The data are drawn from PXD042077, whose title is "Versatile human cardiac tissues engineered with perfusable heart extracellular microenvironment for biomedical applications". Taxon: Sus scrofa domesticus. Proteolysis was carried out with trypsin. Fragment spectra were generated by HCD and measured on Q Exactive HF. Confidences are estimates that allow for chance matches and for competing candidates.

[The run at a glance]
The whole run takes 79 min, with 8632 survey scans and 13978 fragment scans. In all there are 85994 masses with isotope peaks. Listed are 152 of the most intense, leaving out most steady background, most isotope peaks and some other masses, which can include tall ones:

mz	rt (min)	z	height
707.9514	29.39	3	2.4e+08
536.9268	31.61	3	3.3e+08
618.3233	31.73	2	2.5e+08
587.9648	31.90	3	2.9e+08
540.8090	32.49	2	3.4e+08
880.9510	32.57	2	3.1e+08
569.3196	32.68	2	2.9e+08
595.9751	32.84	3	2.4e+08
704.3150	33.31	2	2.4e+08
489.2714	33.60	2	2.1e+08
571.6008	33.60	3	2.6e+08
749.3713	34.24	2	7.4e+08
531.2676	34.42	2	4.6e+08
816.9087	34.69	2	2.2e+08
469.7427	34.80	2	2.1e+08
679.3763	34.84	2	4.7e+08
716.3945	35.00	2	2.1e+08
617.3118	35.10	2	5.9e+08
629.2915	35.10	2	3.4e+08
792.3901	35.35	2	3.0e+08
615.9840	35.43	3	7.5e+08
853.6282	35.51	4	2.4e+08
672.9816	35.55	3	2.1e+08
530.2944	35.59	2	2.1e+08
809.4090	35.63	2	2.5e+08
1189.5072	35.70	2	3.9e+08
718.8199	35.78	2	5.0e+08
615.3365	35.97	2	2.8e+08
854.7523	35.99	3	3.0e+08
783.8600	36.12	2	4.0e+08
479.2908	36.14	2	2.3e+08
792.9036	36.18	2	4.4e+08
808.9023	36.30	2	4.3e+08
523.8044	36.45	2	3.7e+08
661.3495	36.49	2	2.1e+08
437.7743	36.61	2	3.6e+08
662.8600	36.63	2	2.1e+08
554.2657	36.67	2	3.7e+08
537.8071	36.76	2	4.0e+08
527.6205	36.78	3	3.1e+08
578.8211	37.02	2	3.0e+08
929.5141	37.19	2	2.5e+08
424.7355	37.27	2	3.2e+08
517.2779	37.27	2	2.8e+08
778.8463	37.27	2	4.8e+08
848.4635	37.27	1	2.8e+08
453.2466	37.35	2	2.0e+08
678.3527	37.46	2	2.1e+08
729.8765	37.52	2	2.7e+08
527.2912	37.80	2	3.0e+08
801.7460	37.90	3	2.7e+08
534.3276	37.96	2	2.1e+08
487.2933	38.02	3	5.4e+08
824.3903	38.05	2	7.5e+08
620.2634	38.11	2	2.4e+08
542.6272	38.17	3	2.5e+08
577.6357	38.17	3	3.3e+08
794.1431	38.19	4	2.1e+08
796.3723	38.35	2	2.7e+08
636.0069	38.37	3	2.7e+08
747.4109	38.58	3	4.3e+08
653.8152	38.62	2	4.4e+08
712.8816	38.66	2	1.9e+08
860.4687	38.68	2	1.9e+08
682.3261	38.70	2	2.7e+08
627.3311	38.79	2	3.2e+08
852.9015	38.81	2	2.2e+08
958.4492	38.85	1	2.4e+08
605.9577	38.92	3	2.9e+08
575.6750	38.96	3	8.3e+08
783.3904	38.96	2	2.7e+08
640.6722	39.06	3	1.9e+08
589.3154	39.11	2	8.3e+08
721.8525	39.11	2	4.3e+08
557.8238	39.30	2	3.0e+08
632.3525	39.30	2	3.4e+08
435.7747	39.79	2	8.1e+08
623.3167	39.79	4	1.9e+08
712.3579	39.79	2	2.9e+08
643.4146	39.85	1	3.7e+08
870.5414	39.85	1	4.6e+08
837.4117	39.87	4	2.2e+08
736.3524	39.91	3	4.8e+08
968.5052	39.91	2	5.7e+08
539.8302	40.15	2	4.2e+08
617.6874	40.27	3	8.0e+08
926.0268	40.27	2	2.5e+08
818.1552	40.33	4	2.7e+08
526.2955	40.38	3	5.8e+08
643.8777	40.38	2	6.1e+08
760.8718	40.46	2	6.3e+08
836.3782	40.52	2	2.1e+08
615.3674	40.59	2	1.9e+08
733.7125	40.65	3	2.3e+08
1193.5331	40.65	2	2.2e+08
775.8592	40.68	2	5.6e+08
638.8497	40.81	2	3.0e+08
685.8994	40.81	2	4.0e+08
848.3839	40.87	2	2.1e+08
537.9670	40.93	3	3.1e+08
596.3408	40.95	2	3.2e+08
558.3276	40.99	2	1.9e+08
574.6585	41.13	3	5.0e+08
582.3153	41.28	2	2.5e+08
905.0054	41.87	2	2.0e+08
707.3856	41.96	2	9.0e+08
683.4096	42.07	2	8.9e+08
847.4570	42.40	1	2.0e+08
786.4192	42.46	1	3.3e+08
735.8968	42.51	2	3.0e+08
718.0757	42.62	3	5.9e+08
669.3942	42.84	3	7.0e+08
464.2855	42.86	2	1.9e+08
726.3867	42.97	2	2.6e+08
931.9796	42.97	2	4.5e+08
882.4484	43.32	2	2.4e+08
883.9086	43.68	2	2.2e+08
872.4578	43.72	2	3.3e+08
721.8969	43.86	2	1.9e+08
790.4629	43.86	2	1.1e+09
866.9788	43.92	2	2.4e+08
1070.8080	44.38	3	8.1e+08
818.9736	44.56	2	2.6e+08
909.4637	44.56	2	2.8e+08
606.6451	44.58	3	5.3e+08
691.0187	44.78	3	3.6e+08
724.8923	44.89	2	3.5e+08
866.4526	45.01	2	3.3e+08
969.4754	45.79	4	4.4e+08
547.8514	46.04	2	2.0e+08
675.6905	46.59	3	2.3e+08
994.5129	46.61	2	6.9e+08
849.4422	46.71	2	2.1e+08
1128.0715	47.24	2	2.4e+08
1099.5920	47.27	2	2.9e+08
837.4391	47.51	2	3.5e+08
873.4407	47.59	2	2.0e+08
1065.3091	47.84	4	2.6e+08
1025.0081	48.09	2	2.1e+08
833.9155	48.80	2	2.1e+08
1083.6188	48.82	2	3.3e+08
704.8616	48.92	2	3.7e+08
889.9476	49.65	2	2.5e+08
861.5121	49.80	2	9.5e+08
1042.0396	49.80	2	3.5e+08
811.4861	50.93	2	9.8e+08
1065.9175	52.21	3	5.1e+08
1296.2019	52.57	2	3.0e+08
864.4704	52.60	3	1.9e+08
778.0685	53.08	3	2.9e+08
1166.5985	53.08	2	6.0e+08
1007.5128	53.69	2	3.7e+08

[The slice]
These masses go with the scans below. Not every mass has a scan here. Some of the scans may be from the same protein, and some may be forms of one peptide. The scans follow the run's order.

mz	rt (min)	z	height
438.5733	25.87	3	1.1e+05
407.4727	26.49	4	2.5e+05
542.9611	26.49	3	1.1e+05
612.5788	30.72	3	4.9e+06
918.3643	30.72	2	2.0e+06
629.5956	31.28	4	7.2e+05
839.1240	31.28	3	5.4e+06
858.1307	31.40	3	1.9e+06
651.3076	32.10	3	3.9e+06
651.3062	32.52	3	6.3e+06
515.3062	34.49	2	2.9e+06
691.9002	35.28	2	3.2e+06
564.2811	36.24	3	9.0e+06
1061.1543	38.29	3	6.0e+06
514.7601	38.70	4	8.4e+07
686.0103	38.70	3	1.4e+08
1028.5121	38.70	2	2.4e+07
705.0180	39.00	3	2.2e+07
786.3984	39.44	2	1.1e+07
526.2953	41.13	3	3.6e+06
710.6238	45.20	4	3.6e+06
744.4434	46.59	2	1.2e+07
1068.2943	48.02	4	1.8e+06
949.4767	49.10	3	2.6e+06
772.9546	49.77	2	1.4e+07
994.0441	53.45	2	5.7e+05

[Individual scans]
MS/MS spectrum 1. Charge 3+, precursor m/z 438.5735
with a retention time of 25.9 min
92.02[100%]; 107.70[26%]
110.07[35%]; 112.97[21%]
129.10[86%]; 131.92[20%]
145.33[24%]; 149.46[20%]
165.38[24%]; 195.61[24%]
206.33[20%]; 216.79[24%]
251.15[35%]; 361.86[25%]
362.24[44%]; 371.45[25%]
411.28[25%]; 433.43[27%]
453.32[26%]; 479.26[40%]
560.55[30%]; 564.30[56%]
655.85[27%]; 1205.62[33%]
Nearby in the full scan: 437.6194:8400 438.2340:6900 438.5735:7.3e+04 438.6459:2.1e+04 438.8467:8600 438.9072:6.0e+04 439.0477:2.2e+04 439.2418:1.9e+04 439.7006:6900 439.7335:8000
Matched peaks: {"y9++": 479.26}
Top hit: KEVVLEPGASER, tentative
Source protein: Protein-glutamine gamma-glutamyltransferase K (TGM1, A0A8D0WTU2), if the peptide is right

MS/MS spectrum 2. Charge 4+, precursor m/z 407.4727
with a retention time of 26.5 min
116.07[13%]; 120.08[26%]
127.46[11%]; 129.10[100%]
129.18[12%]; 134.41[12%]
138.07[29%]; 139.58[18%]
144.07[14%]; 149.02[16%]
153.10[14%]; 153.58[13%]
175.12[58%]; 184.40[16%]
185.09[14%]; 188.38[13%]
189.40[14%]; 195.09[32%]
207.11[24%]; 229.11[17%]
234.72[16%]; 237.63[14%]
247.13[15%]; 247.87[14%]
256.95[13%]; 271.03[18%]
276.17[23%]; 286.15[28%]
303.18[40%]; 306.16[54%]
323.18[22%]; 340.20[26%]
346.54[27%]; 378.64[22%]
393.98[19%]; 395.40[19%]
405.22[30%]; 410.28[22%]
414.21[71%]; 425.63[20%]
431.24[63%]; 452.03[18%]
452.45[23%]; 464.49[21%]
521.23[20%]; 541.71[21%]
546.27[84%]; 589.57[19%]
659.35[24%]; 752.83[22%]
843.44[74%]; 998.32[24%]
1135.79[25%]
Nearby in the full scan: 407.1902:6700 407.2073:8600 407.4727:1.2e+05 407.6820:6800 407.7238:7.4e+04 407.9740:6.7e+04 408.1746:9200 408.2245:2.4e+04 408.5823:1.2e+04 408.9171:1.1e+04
Matched peaks: {"Imm-F": 120.08, "b3-NH3++": 153.58, "y1+": 175.12, "int. PS": 185.09, "int. GH": 195.09, "int. FK": 276.17, "y2-NH3+": 286.15, "y2+": 303.18, "b3-NH3+": 306.16, "b3+": 323.18, "b4-NH3+": 405.22, "y3-NH3+": 414.21, "y3+": 431.24, "y4+": 546.27, "y5+": 659.35, "y7+": 843.44}
Top hit: KGHVSFKPSLDQQR, firm
Source protein: Inter-alpha-trypsin inhibitor heavy chain H3 (ITIH3, A0A8D1VC03)

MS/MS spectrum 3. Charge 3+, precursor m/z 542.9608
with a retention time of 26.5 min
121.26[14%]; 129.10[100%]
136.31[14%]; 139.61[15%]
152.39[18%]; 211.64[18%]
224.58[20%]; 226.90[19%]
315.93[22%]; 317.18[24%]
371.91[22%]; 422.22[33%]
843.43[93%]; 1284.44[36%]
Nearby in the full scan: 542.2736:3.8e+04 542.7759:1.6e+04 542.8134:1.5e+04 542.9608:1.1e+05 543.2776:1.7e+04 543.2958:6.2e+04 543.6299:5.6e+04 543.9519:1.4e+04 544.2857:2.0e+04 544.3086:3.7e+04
Matched peaks: {"y7++": 422.22, "y7+": 843.43}
Top hit: KGHVSFKPSLDQQR, tentative
Source protein: Inter-alpha-trypsin inhibitor heavy chain H3 (ITIH3, A0A8D1VC03), if the peptide is right

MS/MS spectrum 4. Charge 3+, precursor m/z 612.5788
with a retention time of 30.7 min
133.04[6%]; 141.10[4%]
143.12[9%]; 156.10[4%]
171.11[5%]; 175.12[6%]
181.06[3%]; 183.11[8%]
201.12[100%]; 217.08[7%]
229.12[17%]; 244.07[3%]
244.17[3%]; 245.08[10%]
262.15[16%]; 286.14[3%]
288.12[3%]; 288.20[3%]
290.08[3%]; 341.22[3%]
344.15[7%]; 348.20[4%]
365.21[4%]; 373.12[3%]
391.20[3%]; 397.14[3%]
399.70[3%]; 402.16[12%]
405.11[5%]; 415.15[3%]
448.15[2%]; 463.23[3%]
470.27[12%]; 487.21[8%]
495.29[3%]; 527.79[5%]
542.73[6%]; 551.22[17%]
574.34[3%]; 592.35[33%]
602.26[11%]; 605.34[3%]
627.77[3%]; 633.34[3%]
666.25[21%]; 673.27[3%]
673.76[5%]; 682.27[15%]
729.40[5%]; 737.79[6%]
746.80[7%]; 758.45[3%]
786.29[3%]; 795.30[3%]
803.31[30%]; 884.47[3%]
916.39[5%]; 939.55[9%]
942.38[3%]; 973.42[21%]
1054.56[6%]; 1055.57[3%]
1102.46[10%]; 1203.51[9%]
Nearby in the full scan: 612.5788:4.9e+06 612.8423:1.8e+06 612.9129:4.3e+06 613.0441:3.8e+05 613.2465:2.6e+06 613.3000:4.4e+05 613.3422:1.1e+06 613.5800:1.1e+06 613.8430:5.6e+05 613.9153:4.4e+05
Matched peaks: {"Imm-C(cam)": 133.04, "y1+": 175.12, "a2+": 201.12, "int. ES": 217.08, "b2+": 229.12, "int. DE": 245.08, "y2+": 262.15, "int. TEG": 288.12, "int. EC(+57.02)": 290.08, "b3+": 344.15, "y3+": 391.20, "y6++": 402.16, "int. DEC(+57.02)": 405.11, "int. C(+57.02)TEG": 448.15, "y8++": 487.21, "y9-H2O++": 542.73, "y4+": 551.22, "y10++": 602.26, "y5+": 666.25, "y11-H2O++": 673.27, "y11-NH3++": 673.76, "y11++": 682.27, "y12-H2O++": 737.79, "y12++": 746.80, "y6-NH3+": 786.29, "y13-H2O++": 795.30, "y6+": 803.31, "y7+": 916.39, "y8+": 973.42, "y9+": 1102.46, "y10+": 1203.51}
Top hit: DLDEC(+57.02)TEGLHDC(+57.02)ESR, firm
Source protein: a variant or close relative of Fibrillin-2 (A0A8D1FUD7)
Likely interfering peptide: AVDPLHPPGPPK, charge 2, m/z 612.84; its peaks: b2+ 171.11, y2+ 244.17, b3+ 286.14, y3+ 341.22, y5+ 495.29, y6+ 592.35, b6+ 633.34, y7+ 729.40, b9+ 884.47, y9+ 939.55

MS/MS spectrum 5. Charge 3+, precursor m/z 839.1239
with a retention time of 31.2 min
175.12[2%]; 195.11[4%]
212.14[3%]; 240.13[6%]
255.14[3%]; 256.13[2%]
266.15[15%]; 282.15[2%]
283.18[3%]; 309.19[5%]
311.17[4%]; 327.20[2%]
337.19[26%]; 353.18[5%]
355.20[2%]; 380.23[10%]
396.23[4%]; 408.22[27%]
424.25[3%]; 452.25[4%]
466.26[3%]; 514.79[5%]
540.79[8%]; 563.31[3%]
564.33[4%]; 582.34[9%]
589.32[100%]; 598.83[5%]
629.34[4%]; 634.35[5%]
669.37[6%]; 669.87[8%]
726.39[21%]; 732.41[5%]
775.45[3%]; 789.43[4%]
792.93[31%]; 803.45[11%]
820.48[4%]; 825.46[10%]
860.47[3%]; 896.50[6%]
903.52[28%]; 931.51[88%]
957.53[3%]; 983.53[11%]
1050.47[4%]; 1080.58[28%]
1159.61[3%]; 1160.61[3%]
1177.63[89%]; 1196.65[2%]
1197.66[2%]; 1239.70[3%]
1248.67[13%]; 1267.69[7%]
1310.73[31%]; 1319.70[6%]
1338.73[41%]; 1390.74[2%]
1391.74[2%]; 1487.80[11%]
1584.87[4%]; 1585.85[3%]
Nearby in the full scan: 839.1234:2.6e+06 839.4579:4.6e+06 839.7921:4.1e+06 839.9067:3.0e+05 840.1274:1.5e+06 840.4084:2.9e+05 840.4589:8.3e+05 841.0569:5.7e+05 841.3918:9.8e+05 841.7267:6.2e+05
Matched peaks: {"y1+": 175.12, "int. PP": 195.11, "a3+": 212.14, "b3+": 240.13, "y2-NH3+": 255.14, "int. PSA": 256.13, "int. PAP": 266.15, "int. PPS": 282.15, "int. APAA": 311.17, "int. PAPA": 337.19, "int. APPS": 353.18, "int. PSAV": 355.20, "b4+": 396.23, "int. PAPAA": 408.22, "int. PPSAV": 452.25, "b10++": 466.26, "b11++": 514.79, "y12++": 540.79, "b12++": 563.31, "b6+": 564.33, "y6+": 582.34, "y13++": 589.32, "b13++": 598.83, "b14++": 634.35, "y7+": 669.37, "b15++": 669.87, "y8+": 726.39, "b8+": 732.41, "a9+": 775.45, "y18++": 792.93, "b9+": 803.45, "y9+": 825.46, "y10+": 896.50, "a10+": 903.52, "b10+": 931.51, "y11+": 983.53, "y12+": 1080.58, "y13-H2O+": 1159.61, "y13-NH3+": 1160.61, "y13+": 1177.63, "b13+": 1196.65, "b13+ M+1": 1197.66, "a14+": 1239.70, "y14+": 1248.67, "b14+": 1267.69, "a15+": 1310.73, "y15+": 1319.70, "b15+": 1338.73, "y16+": 1390.74, "y16+ M+1": 1391.74, "y17+": 1487.80}
Top hit: AAPRPAPAAQPPAAAPPSAVGSPAAAPR, firm
Source protein: Coiled-coil-helix-coiled-coil-helix domain containing 2 (CHCHD2, A0A4X1SZD7)

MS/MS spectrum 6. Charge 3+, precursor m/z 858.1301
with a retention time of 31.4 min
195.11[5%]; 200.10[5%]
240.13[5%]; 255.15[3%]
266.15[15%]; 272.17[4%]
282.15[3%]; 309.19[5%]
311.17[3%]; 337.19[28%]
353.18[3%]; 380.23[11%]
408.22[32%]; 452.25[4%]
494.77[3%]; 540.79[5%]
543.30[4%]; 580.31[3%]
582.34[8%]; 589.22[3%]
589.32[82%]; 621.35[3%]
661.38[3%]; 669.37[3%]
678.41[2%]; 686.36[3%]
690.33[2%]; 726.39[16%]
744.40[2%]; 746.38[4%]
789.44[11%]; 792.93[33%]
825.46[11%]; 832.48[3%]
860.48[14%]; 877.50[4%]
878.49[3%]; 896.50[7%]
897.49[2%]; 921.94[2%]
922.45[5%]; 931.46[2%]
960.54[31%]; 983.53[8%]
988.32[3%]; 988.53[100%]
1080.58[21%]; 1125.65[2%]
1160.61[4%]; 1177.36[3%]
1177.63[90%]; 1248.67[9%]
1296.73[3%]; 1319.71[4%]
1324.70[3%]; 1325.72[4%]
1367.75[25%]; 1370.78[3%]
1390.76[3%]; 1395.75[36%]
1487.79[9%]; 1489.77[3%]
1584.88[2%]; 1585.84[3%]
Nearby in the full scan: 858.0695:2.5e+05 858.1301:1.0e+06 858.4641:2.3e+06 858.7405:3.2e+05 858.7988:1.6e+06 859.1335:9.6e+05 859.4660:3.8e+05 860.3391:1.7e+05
Against scan 5, the neutral mass is about 57.02 Da heavier. Recurring here: that scan's y12+, y12++, y13+, y13++, y14+, y15+, y17+ and y18++. Shifted by that mass, divided by the ion's charge: that scan's b6+ to 621.35, b8+ to 789.44, b9+ to 860.48, b10+ to 988.53, b10++ to 494.77.
Matched peaks: {"int. PP": 195.11, "b2+": 200.10, "int. APA": 240.13, "y2-NH3+": 255.15, "int. PAP": 266.15, "y2+": 272.17, "int. PPS": 282.15, "int. APAA": 311.17, "int. PAPA": 337.19, "int. APPS": 353.18, "int. PAPAA": 408.22, "int. PPSAV": 452.25, "b10++": 494.77, "y12++": 540.79, "b11++": 543.30, "y13-H2O++": 580.31, "y6+": 582.34, "y13++": 589.32, "b6+": 621.35, "y7+": 669.37, "y8+": 726.39, "y17++": 744.40, "b8+": 789.44, "y18++": 792.93, "y9+": 825.46, "a9+": 832.48, "b9+": 860.48, "y10-H2O+": 878.49, "y10+": 896.50, "a10+": 960.54, "y11+": 983.53, "b10+": 988.53, "y12+": 1080.58, "y13-NH3+": 1160.61, "y13+": 1177.63, "y14+": 1248.67, "y15+": 1319.71, "a15+": 1367.75, "b15+": 1395.75, "y17+": 1487.79}
Top hit: (+57.02)-AAPRPAPAAQPPAAAPPSAVGSPAAAPR, fair
Source protein: Coiled-coil-helix-coiled-coil-helix domain containing 2 (CHCHD2, A0A4X1SZD7), if the peptide is right

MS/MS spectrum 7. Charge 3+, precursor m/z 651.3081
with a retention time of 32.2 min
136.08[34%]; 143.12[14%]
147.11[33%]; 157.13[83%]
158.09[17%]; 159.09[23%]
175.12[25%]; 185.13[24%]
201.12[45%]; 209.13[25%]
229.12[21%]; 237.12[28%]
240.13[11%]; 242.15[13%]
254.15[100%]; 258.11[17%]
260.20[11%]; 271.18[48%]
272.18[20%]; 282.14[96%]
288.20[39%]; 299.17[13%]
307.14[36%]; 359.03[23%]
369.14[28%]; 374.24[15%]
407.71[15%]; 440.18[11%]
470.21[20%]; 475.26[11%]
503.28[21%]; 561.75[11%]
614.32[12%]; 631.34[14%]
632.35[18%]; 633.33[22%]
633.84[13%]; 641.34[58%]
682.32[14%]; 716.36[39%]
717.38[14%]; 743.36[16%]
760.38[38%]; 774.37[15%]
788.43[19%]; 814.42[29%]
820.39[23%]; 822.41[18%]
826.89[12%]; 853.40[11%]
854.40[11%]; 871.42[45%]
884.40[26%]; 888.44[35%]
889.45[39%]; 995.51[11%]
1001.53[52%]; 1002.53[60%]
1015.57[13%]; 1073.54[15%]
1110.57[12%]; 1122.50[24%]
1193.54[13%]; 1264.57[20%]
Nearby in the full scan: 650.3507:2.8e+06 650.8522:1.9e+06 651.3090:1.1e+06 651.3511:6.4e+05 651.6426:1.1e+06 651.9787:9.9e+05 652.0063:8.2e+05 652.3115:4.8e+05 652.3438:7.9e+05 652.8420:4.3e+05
Matched peaks: {"Imm-Y": 136.08, "y1+": 147.11, "a2+": 157.13, "b2+": 185.13, "int. VAA": 242.15, "b3-H2O+": 282.14, "y2+": 307.14, "y3+": 470.21, "y8++": 561.75, "y11++": 682.32, "y13-H2O++": 774.37, "y14++": 826.89, "y15++": 884.40, "y8+": 1122.50, "y9+": 1193.54, "y10+": 1264.57}
Top hit: ALDSTTVAAH(+57.02)ESEIYC(+57.02)K, tentative; alternatively ALDSTTVAAHE(+57.02)SEIYC(+57.02)K, speculative; alternatively ALDSTTVAAHESE(+57.02)IYC(+57.02)K, speculative
The fragments leave the site open.
Source protein: Cysteine and glycine rich protein 3 (CSRP3, F6Q6A7), if the peptide is right

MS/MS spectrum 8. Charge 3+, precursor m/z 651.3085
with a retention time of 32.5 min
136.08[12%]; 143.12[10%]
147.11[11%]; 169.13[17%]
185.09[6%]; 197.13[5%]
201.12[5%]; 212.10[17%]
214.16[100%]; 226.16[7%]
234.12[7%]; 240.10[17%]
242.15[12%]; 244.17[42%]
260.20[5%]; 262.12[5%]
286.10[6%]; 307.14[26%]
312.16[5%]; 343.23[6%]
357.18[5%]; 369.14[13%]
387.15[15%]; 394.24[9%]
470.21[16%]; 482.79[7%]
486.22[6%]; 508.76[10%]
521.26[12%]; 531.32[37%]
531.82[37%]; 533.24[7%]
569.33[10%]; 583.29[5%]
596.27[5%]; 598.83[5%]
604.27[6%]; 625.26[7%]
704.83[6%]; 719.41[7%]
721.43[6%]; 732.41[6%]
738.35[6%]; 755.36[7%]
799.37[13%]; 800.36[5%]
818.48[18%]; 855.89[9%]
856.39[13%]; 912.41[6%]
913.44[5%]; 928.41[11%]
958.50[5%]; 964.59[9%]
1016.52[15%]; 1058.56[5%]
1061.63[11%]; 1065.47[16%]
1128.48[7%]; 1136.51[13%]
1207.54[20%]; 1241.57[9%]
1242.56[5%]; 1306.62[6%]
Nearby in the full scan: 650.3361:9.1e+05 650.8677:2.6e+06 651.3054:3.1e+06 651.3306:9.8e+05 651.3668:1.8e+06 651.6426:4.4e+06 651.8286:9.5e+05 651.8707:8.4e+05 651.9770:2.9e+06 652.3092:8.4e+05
Matched peaks: {"Imm-Y": 136.08, "y1+": 147.11, "a2+": 214.16, "b2+": 242.15, "y2+": 307.14, "b3+": 357.18, "y3+": 470.21, "y8++": 533.24, "y4+": 583.29, "y10++": 604.27, "y6+": 799.37, "y15++": 855.89, "y15++ M+1": 856.39, "y7+": 928.41, "y8+": 1065.47, "y9+": 1136.51, "y10+": 1207.54, "y11+": 1306.62}
Top hit: (+57.02)-ALDSTTVAAHESEIYC(+57.02)K, fair
Source protein: Cysteine and glycine rich protein 3 (CSRP3, F6Q6A7), if the peptide is right

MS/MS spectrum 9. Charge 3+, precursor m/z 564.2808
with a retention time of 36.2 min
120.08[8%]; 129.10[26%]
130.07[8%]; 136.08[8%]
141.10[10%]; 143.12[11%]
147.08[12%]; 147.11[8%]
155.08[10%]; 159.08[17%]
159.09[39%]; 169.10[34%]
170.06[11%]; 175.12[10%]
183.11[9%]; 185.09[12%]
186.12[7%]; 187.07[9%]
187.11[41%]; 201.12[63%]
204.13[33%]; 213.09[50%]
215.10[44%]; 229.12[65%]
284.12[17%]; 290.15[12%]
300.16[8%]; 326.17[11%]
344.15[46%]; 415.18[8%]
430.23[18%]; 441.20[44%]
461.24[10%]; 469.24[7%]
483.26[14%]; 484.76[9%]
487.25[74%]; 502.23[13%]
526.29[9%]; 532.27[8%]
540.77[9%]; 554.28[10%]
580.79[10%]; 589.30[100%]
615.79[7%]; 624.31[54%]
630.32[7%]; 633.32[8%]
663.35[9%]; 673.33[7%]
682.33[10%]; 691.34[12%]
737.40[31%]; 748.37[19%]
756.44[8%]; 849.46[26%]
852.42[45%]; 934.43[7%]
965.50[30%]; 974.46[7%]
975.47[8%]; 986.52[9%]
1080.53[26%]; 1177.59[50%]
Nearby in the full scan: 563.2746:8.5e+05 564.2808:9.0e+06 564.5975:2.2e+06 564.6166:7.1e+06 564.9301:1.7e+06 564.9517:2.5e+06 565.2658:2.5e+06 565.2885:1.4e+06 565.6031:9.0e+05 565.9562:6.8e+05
Matched peaks: {"y1-H2O+": 129.10, "int. AP-CO": 141.10, "y1+": 147.11, "int. GP": 155.08, "int. DA-CO": 159.08, "int. AP": 169.10, "int. PD-CO": 185.09, "y2-H2O+": 186.12, "int. DA": 187.07, "a2+": 187.11, "int. DI-CO": 201.12, "y2+": 204.13, "int. PD": 213.09, "b2+": 215.10, "int. DI": 229.12, "int. DAP": 284.12, "int. IDA": 300.16, "int. PDI": 326.17, "int. DID": 344.15, "int. DIDA": 415.18, "y4+": 430.23, "int. PDID": 441.20, "y5-H2O+": 469.24, "y9++": 483.26, "y5+": 487.25, "y10++": 540.77, "int. PDIDI": 554.28, "y11++": 589.30, "y6+": 624.31, "y13-H2O++": 673.33, "y13++": 682.33, "int. PDIDIH": 691.34, "y7+": 737.40, "y8+": 852.42, "y9+": 965.50, "y10+": 1080.53, "y11+": 1177.59}
Top hit: VDIDAPDIDIHGPEGK, firm
Source protein: AHNAK nucleoprotein (AHNAK, A0ABB5UP96)

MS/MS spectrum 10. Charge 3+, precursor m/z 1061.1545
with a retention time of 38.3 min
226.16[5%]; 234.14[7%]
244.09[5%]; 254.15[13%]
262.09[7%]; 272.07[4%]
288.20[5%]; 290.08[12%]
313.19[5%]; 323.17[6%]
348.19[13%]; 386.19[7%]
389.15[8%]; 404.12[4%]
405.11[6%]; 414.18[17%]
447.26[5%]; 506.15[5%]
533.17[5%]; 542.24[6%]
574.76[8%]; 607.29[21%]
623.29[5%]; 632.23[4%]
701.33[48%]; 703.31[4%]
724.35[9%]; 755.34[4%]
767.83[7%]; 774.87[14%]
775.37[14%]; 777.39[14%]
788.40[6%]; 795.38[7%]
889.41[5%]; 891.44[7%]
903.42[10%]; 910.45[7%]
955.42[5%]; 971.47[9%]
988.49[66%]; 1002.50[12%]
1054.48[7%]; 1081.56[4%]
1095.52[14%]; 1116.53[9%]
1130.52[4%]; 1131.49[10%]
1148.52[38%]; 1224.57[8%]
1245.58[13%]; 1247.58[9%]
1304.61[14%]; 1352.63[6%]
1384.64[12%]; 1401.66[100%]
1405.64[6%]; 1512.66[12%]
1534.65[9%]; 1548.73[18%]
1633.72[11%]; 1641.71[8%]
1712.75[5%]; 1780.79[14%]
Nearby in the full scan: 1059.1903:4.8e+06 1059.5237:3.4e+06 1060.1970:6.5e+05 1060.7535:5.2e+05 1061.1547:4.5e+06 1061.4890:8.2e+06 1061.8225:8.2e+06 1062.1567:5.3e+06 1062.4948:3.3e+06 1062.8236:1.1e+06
Matched peaks: {"y2+": 234.14, "int. NE": 244.09, "int. PGV": 254.15, "int. TC(+57.02)": 262.09, "int. C(+57.02)E-H2O": 272.07, "int. C(+57.02)E": 290.08, "y3+": 348.19, "b7-NH3++": 386.19, "int. C(+57.02)EV": 389.15, "int. NEC(+57.02)": 404.12, "int. C(+57.02)ED": 405.11, "int. PGVC(+57.02)": 414.18, "y4+": 447.26, "int. TC(+57.02)ED": 506.15, "int. NEC(+57.02)E": 533.17, "int. PNGLC(+57.02)": 542.24, "y10++": 574.76, "y5+": 607.29, "b11++": 623.29, "y13++": 701.33, "b12++": 703.31, "b13++": 767.83, "y14++": 774.87, "y14++ M+1": 775.37, "y7+": 777.39, "b7+": 788.40, "y8+": 891.44, "b8+": 903.42, "y9-NH3+": 971.47, "y9+": 988.49, "b9+": 1002.50, "b10+": 1116.53, "y10-NH3+": 1131.49, "y10+": 1148.52, "b11+": 1245.58, "y11+": 1247.58, "y12+": 1304.61, "y13-NH3+": 1384.64, "y13+": 1401.66, "b13+": 1534.65, "y14+": 1548.73, "b14+": 1633.72, "b15+": 1780.79}
Top hit: IKGVTC(+57.02)EDVNEC(+57.02)EVFPGVC(+57.02)PNGLC(+57.02)VNSK, firm
Source protein: Fibrillin-2 (A0A8D1FUD7)

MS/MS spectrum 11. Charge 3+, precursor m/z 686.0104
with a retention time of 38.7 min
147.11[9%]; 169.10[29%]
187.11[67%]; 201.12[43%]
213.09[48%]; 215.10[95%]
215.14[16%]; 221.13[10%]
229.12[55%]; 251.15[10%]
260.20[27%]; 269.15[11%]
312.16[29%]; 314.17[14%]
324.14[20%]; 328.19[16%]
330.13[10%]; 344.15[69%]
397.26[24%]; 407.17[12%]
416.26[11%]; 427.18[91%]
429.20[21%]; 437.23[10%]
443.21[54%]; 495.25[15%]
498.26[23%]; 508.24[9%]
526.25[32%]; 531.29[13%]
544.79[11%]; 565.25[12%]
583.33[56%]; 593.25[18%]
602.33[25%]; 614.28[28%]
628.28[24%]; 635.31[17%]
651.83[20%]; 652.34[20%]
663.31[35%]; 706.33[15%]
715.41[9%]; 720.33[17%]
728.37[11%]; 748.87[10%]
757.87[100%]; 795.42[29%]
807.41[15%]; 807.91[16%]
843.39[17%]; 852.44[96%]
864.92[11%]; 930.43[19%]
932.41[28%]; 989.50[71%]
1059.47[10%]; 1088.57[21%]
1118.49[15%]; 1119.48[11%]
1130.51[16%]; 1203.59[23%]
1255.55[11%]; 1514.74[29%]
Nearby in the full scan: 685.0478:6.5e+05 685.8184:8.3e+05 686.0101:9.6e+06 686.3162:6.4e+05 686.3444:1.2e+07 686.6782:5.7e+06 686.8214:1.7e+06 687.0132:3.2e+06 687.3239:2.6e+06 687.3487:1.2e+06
Matched peaks: {"y1+": 147.11, "a2+": 187.11, "int. DI-CO": 201.12, "int. PD": 213.09, "b2+": 215.10, "int. DI": 229.12, "int. HL": 251.15, "y2+": 260.20, "int. DVP": 312.16, "int. VDV": 314.17, "int. WH": 324.14, "b3+": 328.19, "int. DVD": 330.13, "int. DID": 344.15, "y3+": 397.26, "int. HGPD": 407.17, "int. DVPD": 427.18, "int. DVDV": 429.20, "int. WHL": 437.23, "b4+": 443.21, "y8++": 495.25, "int. PDVDV": 526.25, "y9++": 544.79, "y4+": 583.33, "y11++": 651.83, "y11++ M+1": 652.34, "int. PDVDVH": 663.31, "y13-H2O++": 748.87, "y13++": 757.87, "y6+": 795.42, "y14++": 807.41, "y7+": 852.44, "y15++": 864.92, "y8+": 989.50, "y9+": 1088.57, "y10+": 1203.59, "y13+": 1514.74}
Top hit: VDIDVPDVDVHGPDWHLK, firm
Source protein: AHNAK nucleoprotein (AHNAK, A0ABB5UP96)

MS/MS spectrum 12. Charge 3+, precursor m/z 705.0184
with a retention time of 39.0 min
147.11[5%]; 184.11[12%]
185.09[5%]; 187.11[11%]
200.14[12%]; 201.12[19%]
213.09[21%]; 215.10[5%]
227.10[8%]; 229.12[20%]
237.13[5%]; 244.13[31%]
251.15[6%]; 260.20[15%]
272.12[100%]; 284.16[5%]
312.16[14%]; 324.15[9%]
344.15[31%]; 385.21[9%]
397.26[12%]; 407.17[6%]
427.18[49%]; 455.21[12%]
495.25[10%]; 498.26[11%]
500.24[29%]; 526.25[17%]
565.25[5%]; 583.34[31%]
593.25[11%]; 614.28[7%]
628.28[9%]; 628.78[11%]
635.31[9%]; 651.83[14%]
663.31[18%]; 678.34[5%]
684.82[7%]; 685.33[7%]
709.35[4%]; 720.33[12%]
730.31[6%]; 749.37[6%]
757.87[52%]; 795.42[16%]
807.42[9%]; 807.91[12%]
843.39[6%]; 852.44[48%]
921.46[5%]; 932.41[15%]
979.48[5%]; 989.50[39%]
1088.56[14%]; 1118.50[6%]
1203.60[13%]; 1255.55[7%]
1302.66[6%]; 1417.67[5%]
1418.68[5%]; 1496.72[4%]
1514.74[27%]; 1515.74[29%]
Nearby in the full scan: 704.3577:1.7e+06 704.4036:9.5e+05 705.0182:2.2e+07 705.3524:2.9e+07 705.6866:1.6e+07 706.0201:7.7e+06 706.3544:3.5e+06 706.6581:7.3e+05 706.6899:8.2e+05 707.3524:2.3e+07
Compared with scan 11, this peptide measures about 57.02 Da heavier. Shared peaks include scan 11's y6+, y7+, y8+, y8++, y9+, y11++, y13+ and y13++. Moved by the same mass: that scan's b2+ to 272.12, b3+ to 385.21, b4+ to 500.24.
Matched peaks: {"y1+": 147.11, "int. PD-CO": 185.09, "int. DV-CO": 187.11, "int. DI-CO": 201.12, "int. PD": 213.09, "int. DV": 215.10, "int. DI": 229.12, "int. VH": 237.13, "a2+": 244.13, "int. HL": 251.15, "y2+": 260.20, "b2+": 272.12, "int. DVP": 312.16, "int. WH": 324.15, "int. DID": 344.15, "b3+": 385.21, "y3+": 397.26, "int. HGPD": 407.17, "int. DVPD": 427.18, "y8++": 495.25, "b4+": 500.24, "int. PDVDV": 526.25, "y4+": 583.34, "y11++": 651.83, "int. PDVDVH": 663.31, "y12++": 709.35, "y13-NH3++": 749.37, "y13++": 757.87, "y6+": 795.42, "y7+": 852.44, "y16++": 921.46, "y8+": 989.50, "y9+": 1088.56, "y11+": 1302.66, "y13-H2O+": 1496.72, "y13+": 1514.74, "y13+ M+1": 1515.74}
Top hit: (+57.02)-VDIDVPDVDVHGPDWHLK, fair
Source protein: AHNAK nucleoprotein (AHNAK, A0ABB5UP96), if the peptide is right

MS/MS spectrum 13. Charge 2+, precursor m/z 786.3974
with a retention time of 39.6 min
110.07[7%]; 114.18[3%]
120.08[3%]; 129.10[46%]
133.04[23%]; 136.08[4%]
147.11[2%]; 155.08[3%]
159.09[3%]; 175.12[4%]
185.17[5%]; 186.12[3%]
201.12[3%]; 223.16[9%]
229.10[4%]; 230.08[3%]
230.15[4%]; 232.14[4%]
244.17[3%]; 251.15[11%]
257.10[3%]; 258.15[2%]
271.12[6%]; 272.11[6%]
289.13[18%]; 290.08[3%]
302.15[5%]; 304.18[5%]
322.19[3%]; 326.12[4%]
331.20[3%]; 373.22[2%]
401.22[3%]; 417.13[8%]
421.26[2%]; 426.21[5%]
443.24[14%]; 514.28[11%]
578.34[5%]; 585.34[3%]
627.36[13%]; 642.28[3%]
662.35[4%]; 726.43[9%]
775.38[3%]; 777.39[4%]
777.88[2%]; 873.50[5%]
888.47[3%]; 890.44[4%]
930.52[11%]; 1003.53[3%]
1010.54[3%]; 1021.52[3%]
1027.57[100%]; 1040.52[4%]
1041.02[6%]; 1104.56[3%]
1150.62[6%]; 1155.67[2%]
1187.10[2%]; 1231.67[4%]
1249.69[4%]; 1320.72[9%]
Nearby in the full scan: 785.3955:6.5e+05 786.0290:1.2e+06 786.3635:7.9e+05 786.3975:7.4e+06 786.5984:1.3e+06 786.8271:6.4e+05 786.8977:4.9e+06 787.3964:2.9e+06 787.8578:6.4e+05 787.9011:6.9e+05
Matched peaks: {"Imm-F": 120.08, "Imm-C(cam)": 133.04, "int. PG": 155.08, "y1+": 175.12, "a2+": 229.10, "y2+": 232.14, "b2+": 257.10, "int. C(+57.02)K": 289.13, "int. PGF": 302.15, "int. PGFV": 401.22, "b3+": 417.13, "y4-NH3+": 426.21, "y4+": 443.24, "y5+": 514.28, "y11++": 578.34, "int. PGFVLA": 585.34, "y6+": 627.36, "b5+": 642.28, "y7+": 726.43, "precursor-H2O++": 777.39, "precursor-NH3++": 777.88, "y8+": 873.50, "y9+": 930.52, "y10-NH3+": 1010.54, "y10+": 1027.57, "b9-H2O+": 1040.52, "y11+": 1155.67}
Top hit: C(+39.99)IC(+57.02)KPGFVLAPNGR, fair
Source protein: Fibrillin-2 (A0A8D1FUD7), if the peptide is right

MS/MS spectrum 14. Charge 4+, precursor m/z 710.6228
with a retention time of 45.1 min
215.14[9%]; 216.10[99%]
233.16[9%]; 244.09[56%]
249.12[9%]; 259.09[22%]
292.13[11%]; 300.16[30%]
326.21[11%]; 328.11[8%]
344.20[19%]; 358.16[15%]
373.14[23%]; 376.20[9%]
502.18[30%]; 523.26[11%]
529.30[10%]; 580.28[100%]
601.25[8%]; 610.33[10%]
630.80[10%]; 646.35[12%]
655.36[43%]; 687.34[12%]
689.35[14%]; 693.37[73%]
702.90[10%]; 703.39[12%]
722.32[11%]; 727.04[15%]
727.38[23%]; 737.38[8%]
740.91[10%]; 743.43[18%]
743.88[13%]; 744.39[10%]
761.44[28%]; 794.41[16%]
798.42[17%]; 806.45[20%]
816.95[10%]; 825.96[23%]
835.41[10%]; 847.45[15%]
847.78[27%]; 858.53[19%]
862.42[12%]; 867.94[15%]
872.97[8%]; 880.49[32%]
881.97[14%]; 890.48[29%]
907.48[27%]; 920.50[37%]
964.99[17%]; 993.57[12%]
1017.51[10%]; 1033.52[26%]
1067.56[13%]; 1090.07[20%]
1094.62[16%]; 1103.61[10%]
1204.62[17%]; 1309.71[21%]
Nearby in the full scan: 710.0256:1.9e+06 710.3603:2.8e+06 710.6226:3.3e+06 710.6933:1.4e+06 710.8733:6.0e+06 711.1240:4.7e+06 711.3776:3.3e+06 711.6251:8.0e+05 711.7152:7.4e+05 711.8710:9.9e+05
Matched peaks: {"int. GFS": 292.13, "b3+": 300.16, "y3+": 376.20, "y4+": 523.26, "y5+": 580.28, "y17+++": 689.35, "y6+": 693.37, "y18+++": 727.04, "y18+++ M+1": 727.38, "y20+++": 798.42, "y7+": 806.45, "y21+++": 847.45, "y21+++ M+1": 847.78, "y15++": 907.48, "y8+": 920.50, "y16++": 964.99, "b17++": 1017.51, "y17++": 1033.52, "y9+": 1067.56, "y18++": 1090.07, "y10+": 1204.62}
Top hit: DALFTILHDLRPQDHFNIIGFSNR, firm
Source protein: Inter-alpha-trypsin inhibitor heavy chain H5 (ITIH5, K9J4W0)

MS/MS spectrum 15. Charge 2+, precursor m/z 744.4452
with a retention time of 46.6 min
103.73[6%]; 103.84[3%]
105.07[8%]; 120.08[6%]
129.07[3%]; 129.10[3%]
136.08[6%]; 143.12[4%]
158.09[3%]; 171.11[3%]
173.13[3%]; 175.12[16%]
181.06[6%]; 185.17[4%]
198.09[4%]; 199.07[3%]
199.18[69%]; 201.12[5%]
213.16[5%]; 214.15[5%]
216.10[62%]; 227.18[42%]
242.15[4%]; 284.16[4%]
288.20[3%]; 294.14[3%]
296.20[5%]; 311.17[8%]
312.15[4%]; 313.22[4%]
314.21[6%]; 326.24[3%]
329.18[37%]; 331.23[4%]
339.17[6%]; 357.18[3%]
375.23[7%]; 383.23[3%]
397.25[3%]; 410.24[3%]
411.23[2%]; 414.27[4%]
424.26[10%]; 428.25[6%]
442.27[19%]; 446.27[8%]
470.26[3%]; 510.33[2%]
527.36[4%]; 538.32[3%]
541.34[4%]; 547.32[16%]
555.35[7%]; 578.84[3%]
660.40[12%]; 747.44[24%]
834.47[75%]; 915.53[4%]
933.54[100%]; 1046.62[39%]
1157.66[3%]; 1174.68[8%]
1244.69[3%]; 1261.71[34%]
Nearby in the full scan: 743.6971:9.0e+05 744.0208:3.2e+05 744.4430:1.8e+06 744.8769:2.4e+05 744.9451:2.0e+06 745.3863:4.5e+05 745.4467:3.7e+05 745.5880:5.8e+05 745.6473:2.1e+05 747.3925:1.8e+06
Matched peaks: {"y1-NH3+": 158.09, "int. IS-CO": 173.13, "y1+": 175.12, "int. IV-CO": 185.17, "int. SQ-H2O": 198.09, "a2+": 199.18, "int. IS": 201.12, "int. IV": 213.16, "int. QI-CO": 214.15, "int. SQ": 216.10, "b2+": 227.18, "int. QI": 242.15, "y2+": 288.20, "b3-H2O+": 296.20, "int. ISQ-H2O": 311.17, "b3+": 314.21, "int. ISQ": 329.18, "y3+": 375.23, "a4+": 414.27, "b4-H2O+": 424.26, "int. SQIV": 428.25, "b4+": 442.27, "y4+": 446.27, "a5+": 527.36, "b5-NH3+": 538.32, "y5+": 547.32, "b5+": 555.35, "y11-H2O++": 578.84, "y6+": 660.40, "y7+": 747.44, "y8+": 834.47, "y9-H2O+": 915.53, "y9+": 933.54, "y10+": 1046.62, "y11-NH3+": 1157.66, "y11+": 1174.68, "y12-NH3+": 1244.69, "y12+": 1261.71}
Top hit: LISQIVSSITASLR, firm
Source protein: Tubulin alpha-1B chain (TUBA1B, Q2XVP4)

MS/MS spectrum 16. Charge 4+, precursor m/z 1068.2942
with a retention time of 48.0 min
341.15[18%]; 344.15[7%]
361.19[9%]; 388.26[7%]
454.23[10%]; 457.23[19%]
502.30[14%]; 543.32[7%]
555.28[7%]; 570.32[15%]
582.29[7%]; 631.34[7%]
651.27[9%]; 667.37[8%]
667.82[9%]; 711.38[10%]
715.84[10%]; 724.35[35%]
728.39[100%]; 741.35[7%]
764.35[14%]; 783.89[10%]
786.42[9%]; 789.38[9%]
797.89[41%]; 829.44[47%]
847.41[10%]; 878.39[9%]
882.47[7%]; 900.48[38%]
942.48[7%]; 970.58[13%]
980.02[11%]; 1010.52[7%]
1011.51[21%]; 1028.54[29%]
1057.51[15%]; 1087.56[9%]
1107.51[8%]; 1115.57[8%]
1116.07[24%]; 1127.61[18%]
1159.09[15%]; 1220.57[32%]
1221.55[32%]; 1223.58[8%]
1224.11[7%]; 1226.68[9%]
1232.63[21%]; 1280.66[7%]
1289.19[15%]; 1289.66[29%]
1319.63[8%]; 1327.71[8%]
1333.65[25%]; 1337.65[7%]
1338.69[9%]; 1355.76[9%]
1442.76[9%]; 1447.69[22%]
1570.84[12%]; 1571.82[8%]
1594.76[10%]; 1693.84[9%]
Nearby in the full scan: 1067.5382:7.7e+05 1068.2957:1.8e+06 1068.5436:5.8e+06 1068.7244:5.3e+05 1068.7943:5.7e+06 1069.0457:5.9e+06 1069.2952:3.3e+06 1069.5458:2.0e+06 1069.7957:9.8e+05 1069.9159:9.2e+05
Matched peaks: {"int. PEN": 341.15, "int. LDD": 344.15, "int. NFV": 361.19, "y3+": 388.26, "int. PENI": 454.23, "b4+": 457.23, "y4+": 502.30, "b5+": 570.32, "int. PENIQ": 582.29, "y5+": 631.34, "y6-NH3+": 711.38, "b12-NH3++": 715.84, "b12++": 724.35, "y6+": 728.39, "b13-NH3++": 789.38, "b13++": 797.89, "y7+": 829.44, "b14++": 847.41, "y8-H2O+": 882.47, "y8+": 900.48, "b8+": 942.48, "y17++": 980.02, "y9-H2O+": 1010.52, "y9-NH3+": 1011.51, "y9+": 1028.54, "b9+": 1057.51, "y20++": 1115.57, "y10+": 1127.61, "y21++": 1159.09, "b10+": 1220.57, "y22-NH3++": 1224.11, "y22++": 1232.63, "y23-NH3++": 1280.66, "y12+": 1327.71, "b11+": 1333.65, "y24++": 1338.69, "y13+": 1442.76, "b12+": 1447.69, "y14+": 1570.84, "b13+": 1594.76, "b14+": 1693.84}
Top hit: ILDDIKEDDYLNFVLFSGDVTTWKDSLVQATPENIQK, firm
Source protein: Inter-alpha-trypsin inhibitor heavy chain H3 (ITIH3, A0A8D1VC03)

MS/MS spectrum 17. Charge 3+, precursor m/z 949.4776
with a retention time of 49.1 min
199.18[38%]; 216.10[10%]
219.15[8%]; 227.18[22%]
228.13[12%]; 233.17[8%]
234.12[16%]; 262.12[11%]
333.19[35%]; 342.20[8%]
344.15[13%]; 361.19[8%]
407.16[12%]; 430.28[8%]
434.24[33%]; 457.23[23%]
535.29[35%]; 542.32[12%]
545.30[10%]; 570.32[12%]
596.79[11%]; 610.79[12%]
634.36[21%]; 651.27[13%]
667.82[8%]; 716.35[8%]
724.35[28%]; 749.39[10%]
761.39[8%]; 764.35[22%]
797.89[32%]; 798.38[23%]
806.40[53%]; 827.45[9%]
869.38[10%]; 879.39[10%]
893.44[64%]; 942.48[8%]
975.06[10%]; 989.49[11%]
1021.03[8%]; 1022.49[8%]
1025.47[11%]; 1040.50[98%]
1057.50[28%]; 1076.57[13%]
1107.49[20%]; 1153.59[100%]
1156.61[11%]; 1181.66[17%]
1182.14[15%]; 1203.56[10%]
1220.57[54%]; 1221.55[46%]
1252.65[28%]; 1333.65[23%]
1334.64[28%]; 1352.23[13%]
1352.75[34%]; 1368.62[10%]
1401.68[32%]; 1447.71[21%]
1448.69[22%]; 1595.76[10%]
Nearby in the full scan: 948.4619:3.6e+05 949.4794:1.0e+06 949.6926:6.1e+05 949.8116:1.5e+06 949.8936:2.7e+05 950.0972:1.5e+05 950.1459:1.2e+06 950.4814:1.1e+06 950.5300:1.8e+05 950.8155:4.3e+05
Against scan 16, this peptide measures about 1423.74 Da lighter. Shared peaks include scan 16's b5+, b8+, b9+, b10+, b11+, b12+, b12++ and b13++.
Matched peaks: {"a2+": 199.18, "b2+": 227.18, "int. LN": 228.13, "int. NF-CO": 234.12, "int. NF": 262.12, "y2+": 333.19, "b3+": 342.20, "int. LDD": 344.15, "int. NFV": 361.19, "int. FSGD": 407.16, "y3+": 434.24, "b4+": 457.23, "y4+": 535.29, "a5+": 542.32, "b5+": 570.32, "b10++": 610.79, "y5+": 634.36, "b12++": 724.35, "y6+": 749.39, "b13++": 797.89, "y7+": 806.40, "b7+": 827.45, "y8+": 893.44, "b8+": 942.48, "y9-H2O+": 1022.49, "y9+": 1040.50, "b9+": 1057.50, "y10+": 1153.59, "b10+": 1220.57, "y11+": 1252.65, "b11+": 1333.65, "b12+": 1447.71}
Top hit: ILDDIKEDDYLNFVLFSGDVTTWK, firm
Source protein: Inter-alpha-trypsin inhibitor heavy chain H3 (ITIH3, A0A8D1VC03)

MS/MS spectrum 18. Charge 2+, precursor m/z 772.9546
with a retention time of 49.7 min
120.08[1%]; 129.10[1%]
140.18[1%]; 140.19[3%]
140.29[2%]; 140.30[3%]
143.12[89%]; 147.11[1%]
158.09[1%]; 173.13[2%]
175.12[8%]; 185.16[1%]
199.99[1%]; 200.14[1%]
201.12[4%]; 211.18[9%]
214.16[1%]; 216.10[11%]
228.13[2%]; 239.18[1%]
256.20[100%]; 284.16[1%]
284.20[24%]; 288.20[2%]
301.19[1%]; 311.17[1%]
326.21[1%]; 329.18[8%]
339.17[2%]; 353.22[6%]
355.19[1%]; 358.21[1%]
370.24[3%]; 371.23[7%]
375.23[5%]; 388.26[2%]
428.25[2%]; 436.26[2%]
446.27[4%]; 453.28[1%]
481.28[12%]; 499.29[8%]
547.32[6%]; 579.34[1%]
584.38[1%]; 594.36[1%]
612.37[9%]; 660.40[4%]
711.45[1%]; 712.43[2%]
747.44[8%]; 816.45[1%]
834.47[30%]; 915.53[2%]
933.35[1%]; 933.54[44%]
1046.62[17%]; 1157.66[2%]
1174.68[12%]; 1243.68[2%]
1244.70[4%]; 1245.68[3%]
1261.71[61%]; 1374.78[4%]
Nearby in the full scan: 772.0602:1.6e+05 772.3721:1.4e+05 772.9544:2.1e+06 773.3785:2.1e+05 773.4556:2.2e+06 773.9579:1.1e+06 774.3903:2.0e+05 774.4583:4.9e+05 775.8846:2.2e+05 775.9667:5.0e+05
Compared with scan 15, the neutral mass is about 57.02 Da heavier. The peaks in common include scan 15's y5+, y6+, y7+, y8+, y9+, y10+, y11+ and y12+. Shifted by that mass: scan 15's b2+ to 284.20, b3+ to 371.23, b4+ to 499.29, b5+ to 612.37.
Matched peaks: {"a1+": 143.12, "y1-NH3+": 158.09, "int. IS-CO": 173.13, "y1+": 175.12, "int. IS": 201.12, "int. SQ": 216.10, "a2+": 256.20, "b2+": 284.20, "y2+": 288.20, "int. ISQ-H2O": 311.17, "int. ISQ": 329.18, "b3-H2O+": 353.22, "y3-NH3+": 358.21, "b3+": 371.23, "y3+": 375.23, "int. SQIV": 428.25, "y4+": 446.27, "b4-H2O+": 481.28, "b4+": 499.29, "y5+": 547.32, "a5+": 584.38, "b5-H2O+": 594.36, "b5+": 612.37, "y6+": 660.40, "b6+": 711.45, "y7+": 747.44, "y8-H2O+": 816.45, "y8+": 834.47, "y9-H2O+": 915.53, "y9+": 933.54, "y10+": 1046.62, "y11-NH3+": 1157.66, "y11+": 1174.68, "y12+": 1261.71}
Top hit: (+57.02)-LISQIVSSITASLR, tentative
Source protein: Tubulin alpha-1B chain (TUBA1B, Q2XVP4), if the peptide is right

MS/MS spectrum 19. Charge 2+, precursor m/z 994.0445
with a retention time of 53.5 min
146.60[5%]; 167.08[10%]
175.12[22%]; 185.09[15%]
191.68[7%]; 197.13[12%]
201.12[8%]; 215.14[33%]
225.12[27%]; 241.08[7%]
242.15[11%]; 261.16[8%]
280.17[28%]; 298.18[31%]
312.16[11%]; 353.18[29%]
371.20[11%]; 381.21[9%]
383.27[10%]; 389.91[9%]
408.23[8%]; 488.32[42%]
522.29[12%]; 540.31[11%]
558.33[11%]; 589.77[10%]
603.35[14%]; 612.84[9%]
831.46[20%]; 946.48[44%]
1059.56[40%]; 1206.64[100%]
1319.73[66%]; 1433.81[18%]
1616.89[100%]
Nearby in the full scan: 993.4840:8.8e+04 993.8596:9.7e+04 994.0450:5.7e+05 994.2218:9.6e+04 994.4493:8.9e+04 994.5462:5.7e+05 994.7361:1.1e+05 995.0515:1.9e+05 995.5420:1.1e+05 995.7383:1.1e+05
Matched peaks: {"int. PS-H2O": 167.08, "y1+": 175.12, "int. PS": 185.09, "int. SI": 201.12, "a2+": 215.14, "b2-H2O+": 225.12, "int. LQ": 242.15, "int. IF": 261.16, "int. PSI-H2O": 280.17, "int. PSI": 298.18, "b3-H2O+": 353.18, "b3+": 371.20, "y4+": 488.32, "int. PSIIF": 558.33, "y5+": 603.35, "y7+": 831.46, "y8+": 946.48, "y9+": 1059.56, "y10+": 1206.64, "y11+": 1319.73, "y14+": 1616.89}
Top hit: ELQPSIIFIDEVDSLLR, firm
Source protein: Spastin (SPAST, Q719N1)

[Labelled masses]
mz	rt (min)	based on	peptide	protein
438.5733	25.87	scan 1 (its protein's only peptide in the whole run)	KEVVLEPGASER (uncertain)	TGM1, if the peptide is right (rests on one peptide)
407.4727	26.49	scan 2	KGHVSFKPSLDQQR	ITIH3
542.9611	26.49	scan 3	KGHVSFKPSLDQQR (uncertain)	ITIH3, if the peptide is right
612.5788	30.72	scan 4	DLDEC(+57.02)TEGLHDC(+57.02)ESR	a variant or close relative of Fibrillin-2 (A0A8D1FUD7)
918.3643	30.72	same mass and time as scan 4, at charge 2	DLDEC(+57.02)TEGLHDC(+57.02)ESR	a variant or close relative of Fibrillin-2 (A0A8D1FUD7)
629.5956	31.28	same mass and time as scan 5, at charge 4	AAPRPAPAAQPPAAAPPSAVGSPAAAPR	CHCHD2
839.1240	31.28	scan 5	AAPRPAPAAQPPAAAPPSAVGSPAAAPR	CHCHD2
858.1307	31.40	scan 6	(+57.02)-AAPRPAPAAQPPAAAPPSAVGSPAAAPR (uncertain)	CHCHD2, if the peptide is right
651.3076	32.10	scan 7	ALDSTTVAAH(+57.02)ESEIYC(+57.02)K (uncertain)	CSRP3, if the peptide is right
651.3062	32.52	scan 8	(+57.02)-ALDSTTVAAHESEIYC(+57.02)K (uncertain)	CSRP3, if the peptide is right
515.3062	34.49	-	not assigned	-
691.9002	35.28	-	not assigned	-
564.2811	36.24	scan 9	VDIDAPDIDIHGPEGK	AHNAK
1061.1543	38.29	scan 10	IKGVTC(+57.02)EDVNEC(+57.02)EVFPGVC(+57.02)PNGLC(+57.02)VNSK	Fibrillin-2 (A0A8D1FUD7)
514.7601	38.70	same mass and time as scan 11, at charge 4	VDIDVPDVDVHGPDWHLK	AHNAK
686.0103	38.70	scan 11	VDIDVPDVDVHGPDWHLK	AHNAK
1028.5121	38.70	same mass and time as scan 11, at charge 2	VDIDVPDVDVHGPDWHLK	AHNAK
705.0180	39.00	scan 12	(+57.02)-VDIDVPDVDVHGPDWHLK (uncertain)	AHNAK, if the peptide is right
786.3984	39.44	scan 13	C(+39.99)IC(+57.02)KPGFVLAPNGR (uncertain)	Fibrillin-2 (A0A8D1FUD7), if the peptide is right
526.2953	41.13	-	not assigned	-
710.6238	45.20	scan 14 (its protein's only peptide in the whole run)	DALFTILHDLRPQDHFNIIGFSNR	ITIH5 (rests on one peptide)
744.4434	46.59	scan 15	LISQIVSSITASLR	TUBA1B
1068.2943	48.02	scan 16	ILDDIKEDDYLNFVLFSGDVTTWKDSLVQATPENIQK	ITIH3
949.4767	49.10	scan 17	ILDDIKEDDYLNFVLFSGDVTTWK	ITIH3
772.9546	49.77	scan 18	(+57.02)-LISQIVSSITASLR (uncertain)	TUBA1B, if the peptide is right
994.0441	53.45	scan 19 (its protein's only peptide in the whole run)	ELQPSIIFIDEVDSLLR	SPAST (rests on one peptide)

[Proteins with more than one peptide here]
- Scans 2, 16 and 17: 3 peptides of Inter-alpha-trypsin inhibitor heavy chain H3 (ITIH3, A0A8D1VC03). These scans cover residues 221-234 and 310-346 of its 908 residues. Scan 3 may belong here too.
- Scans 4 and 10: 2 peptides of Fibrillin-2 (A0A8D1FUD7) or of its close relatives. Scan 13 may belong here too.
- Scans 9 and 11: 2 peptides of AHNAK nucleoprotein (AHNAK, A0ABB5UP96). These scans cover residues 3114-3131 and 4206-4221 of its 6127 residues. Scan 12 may belong here too.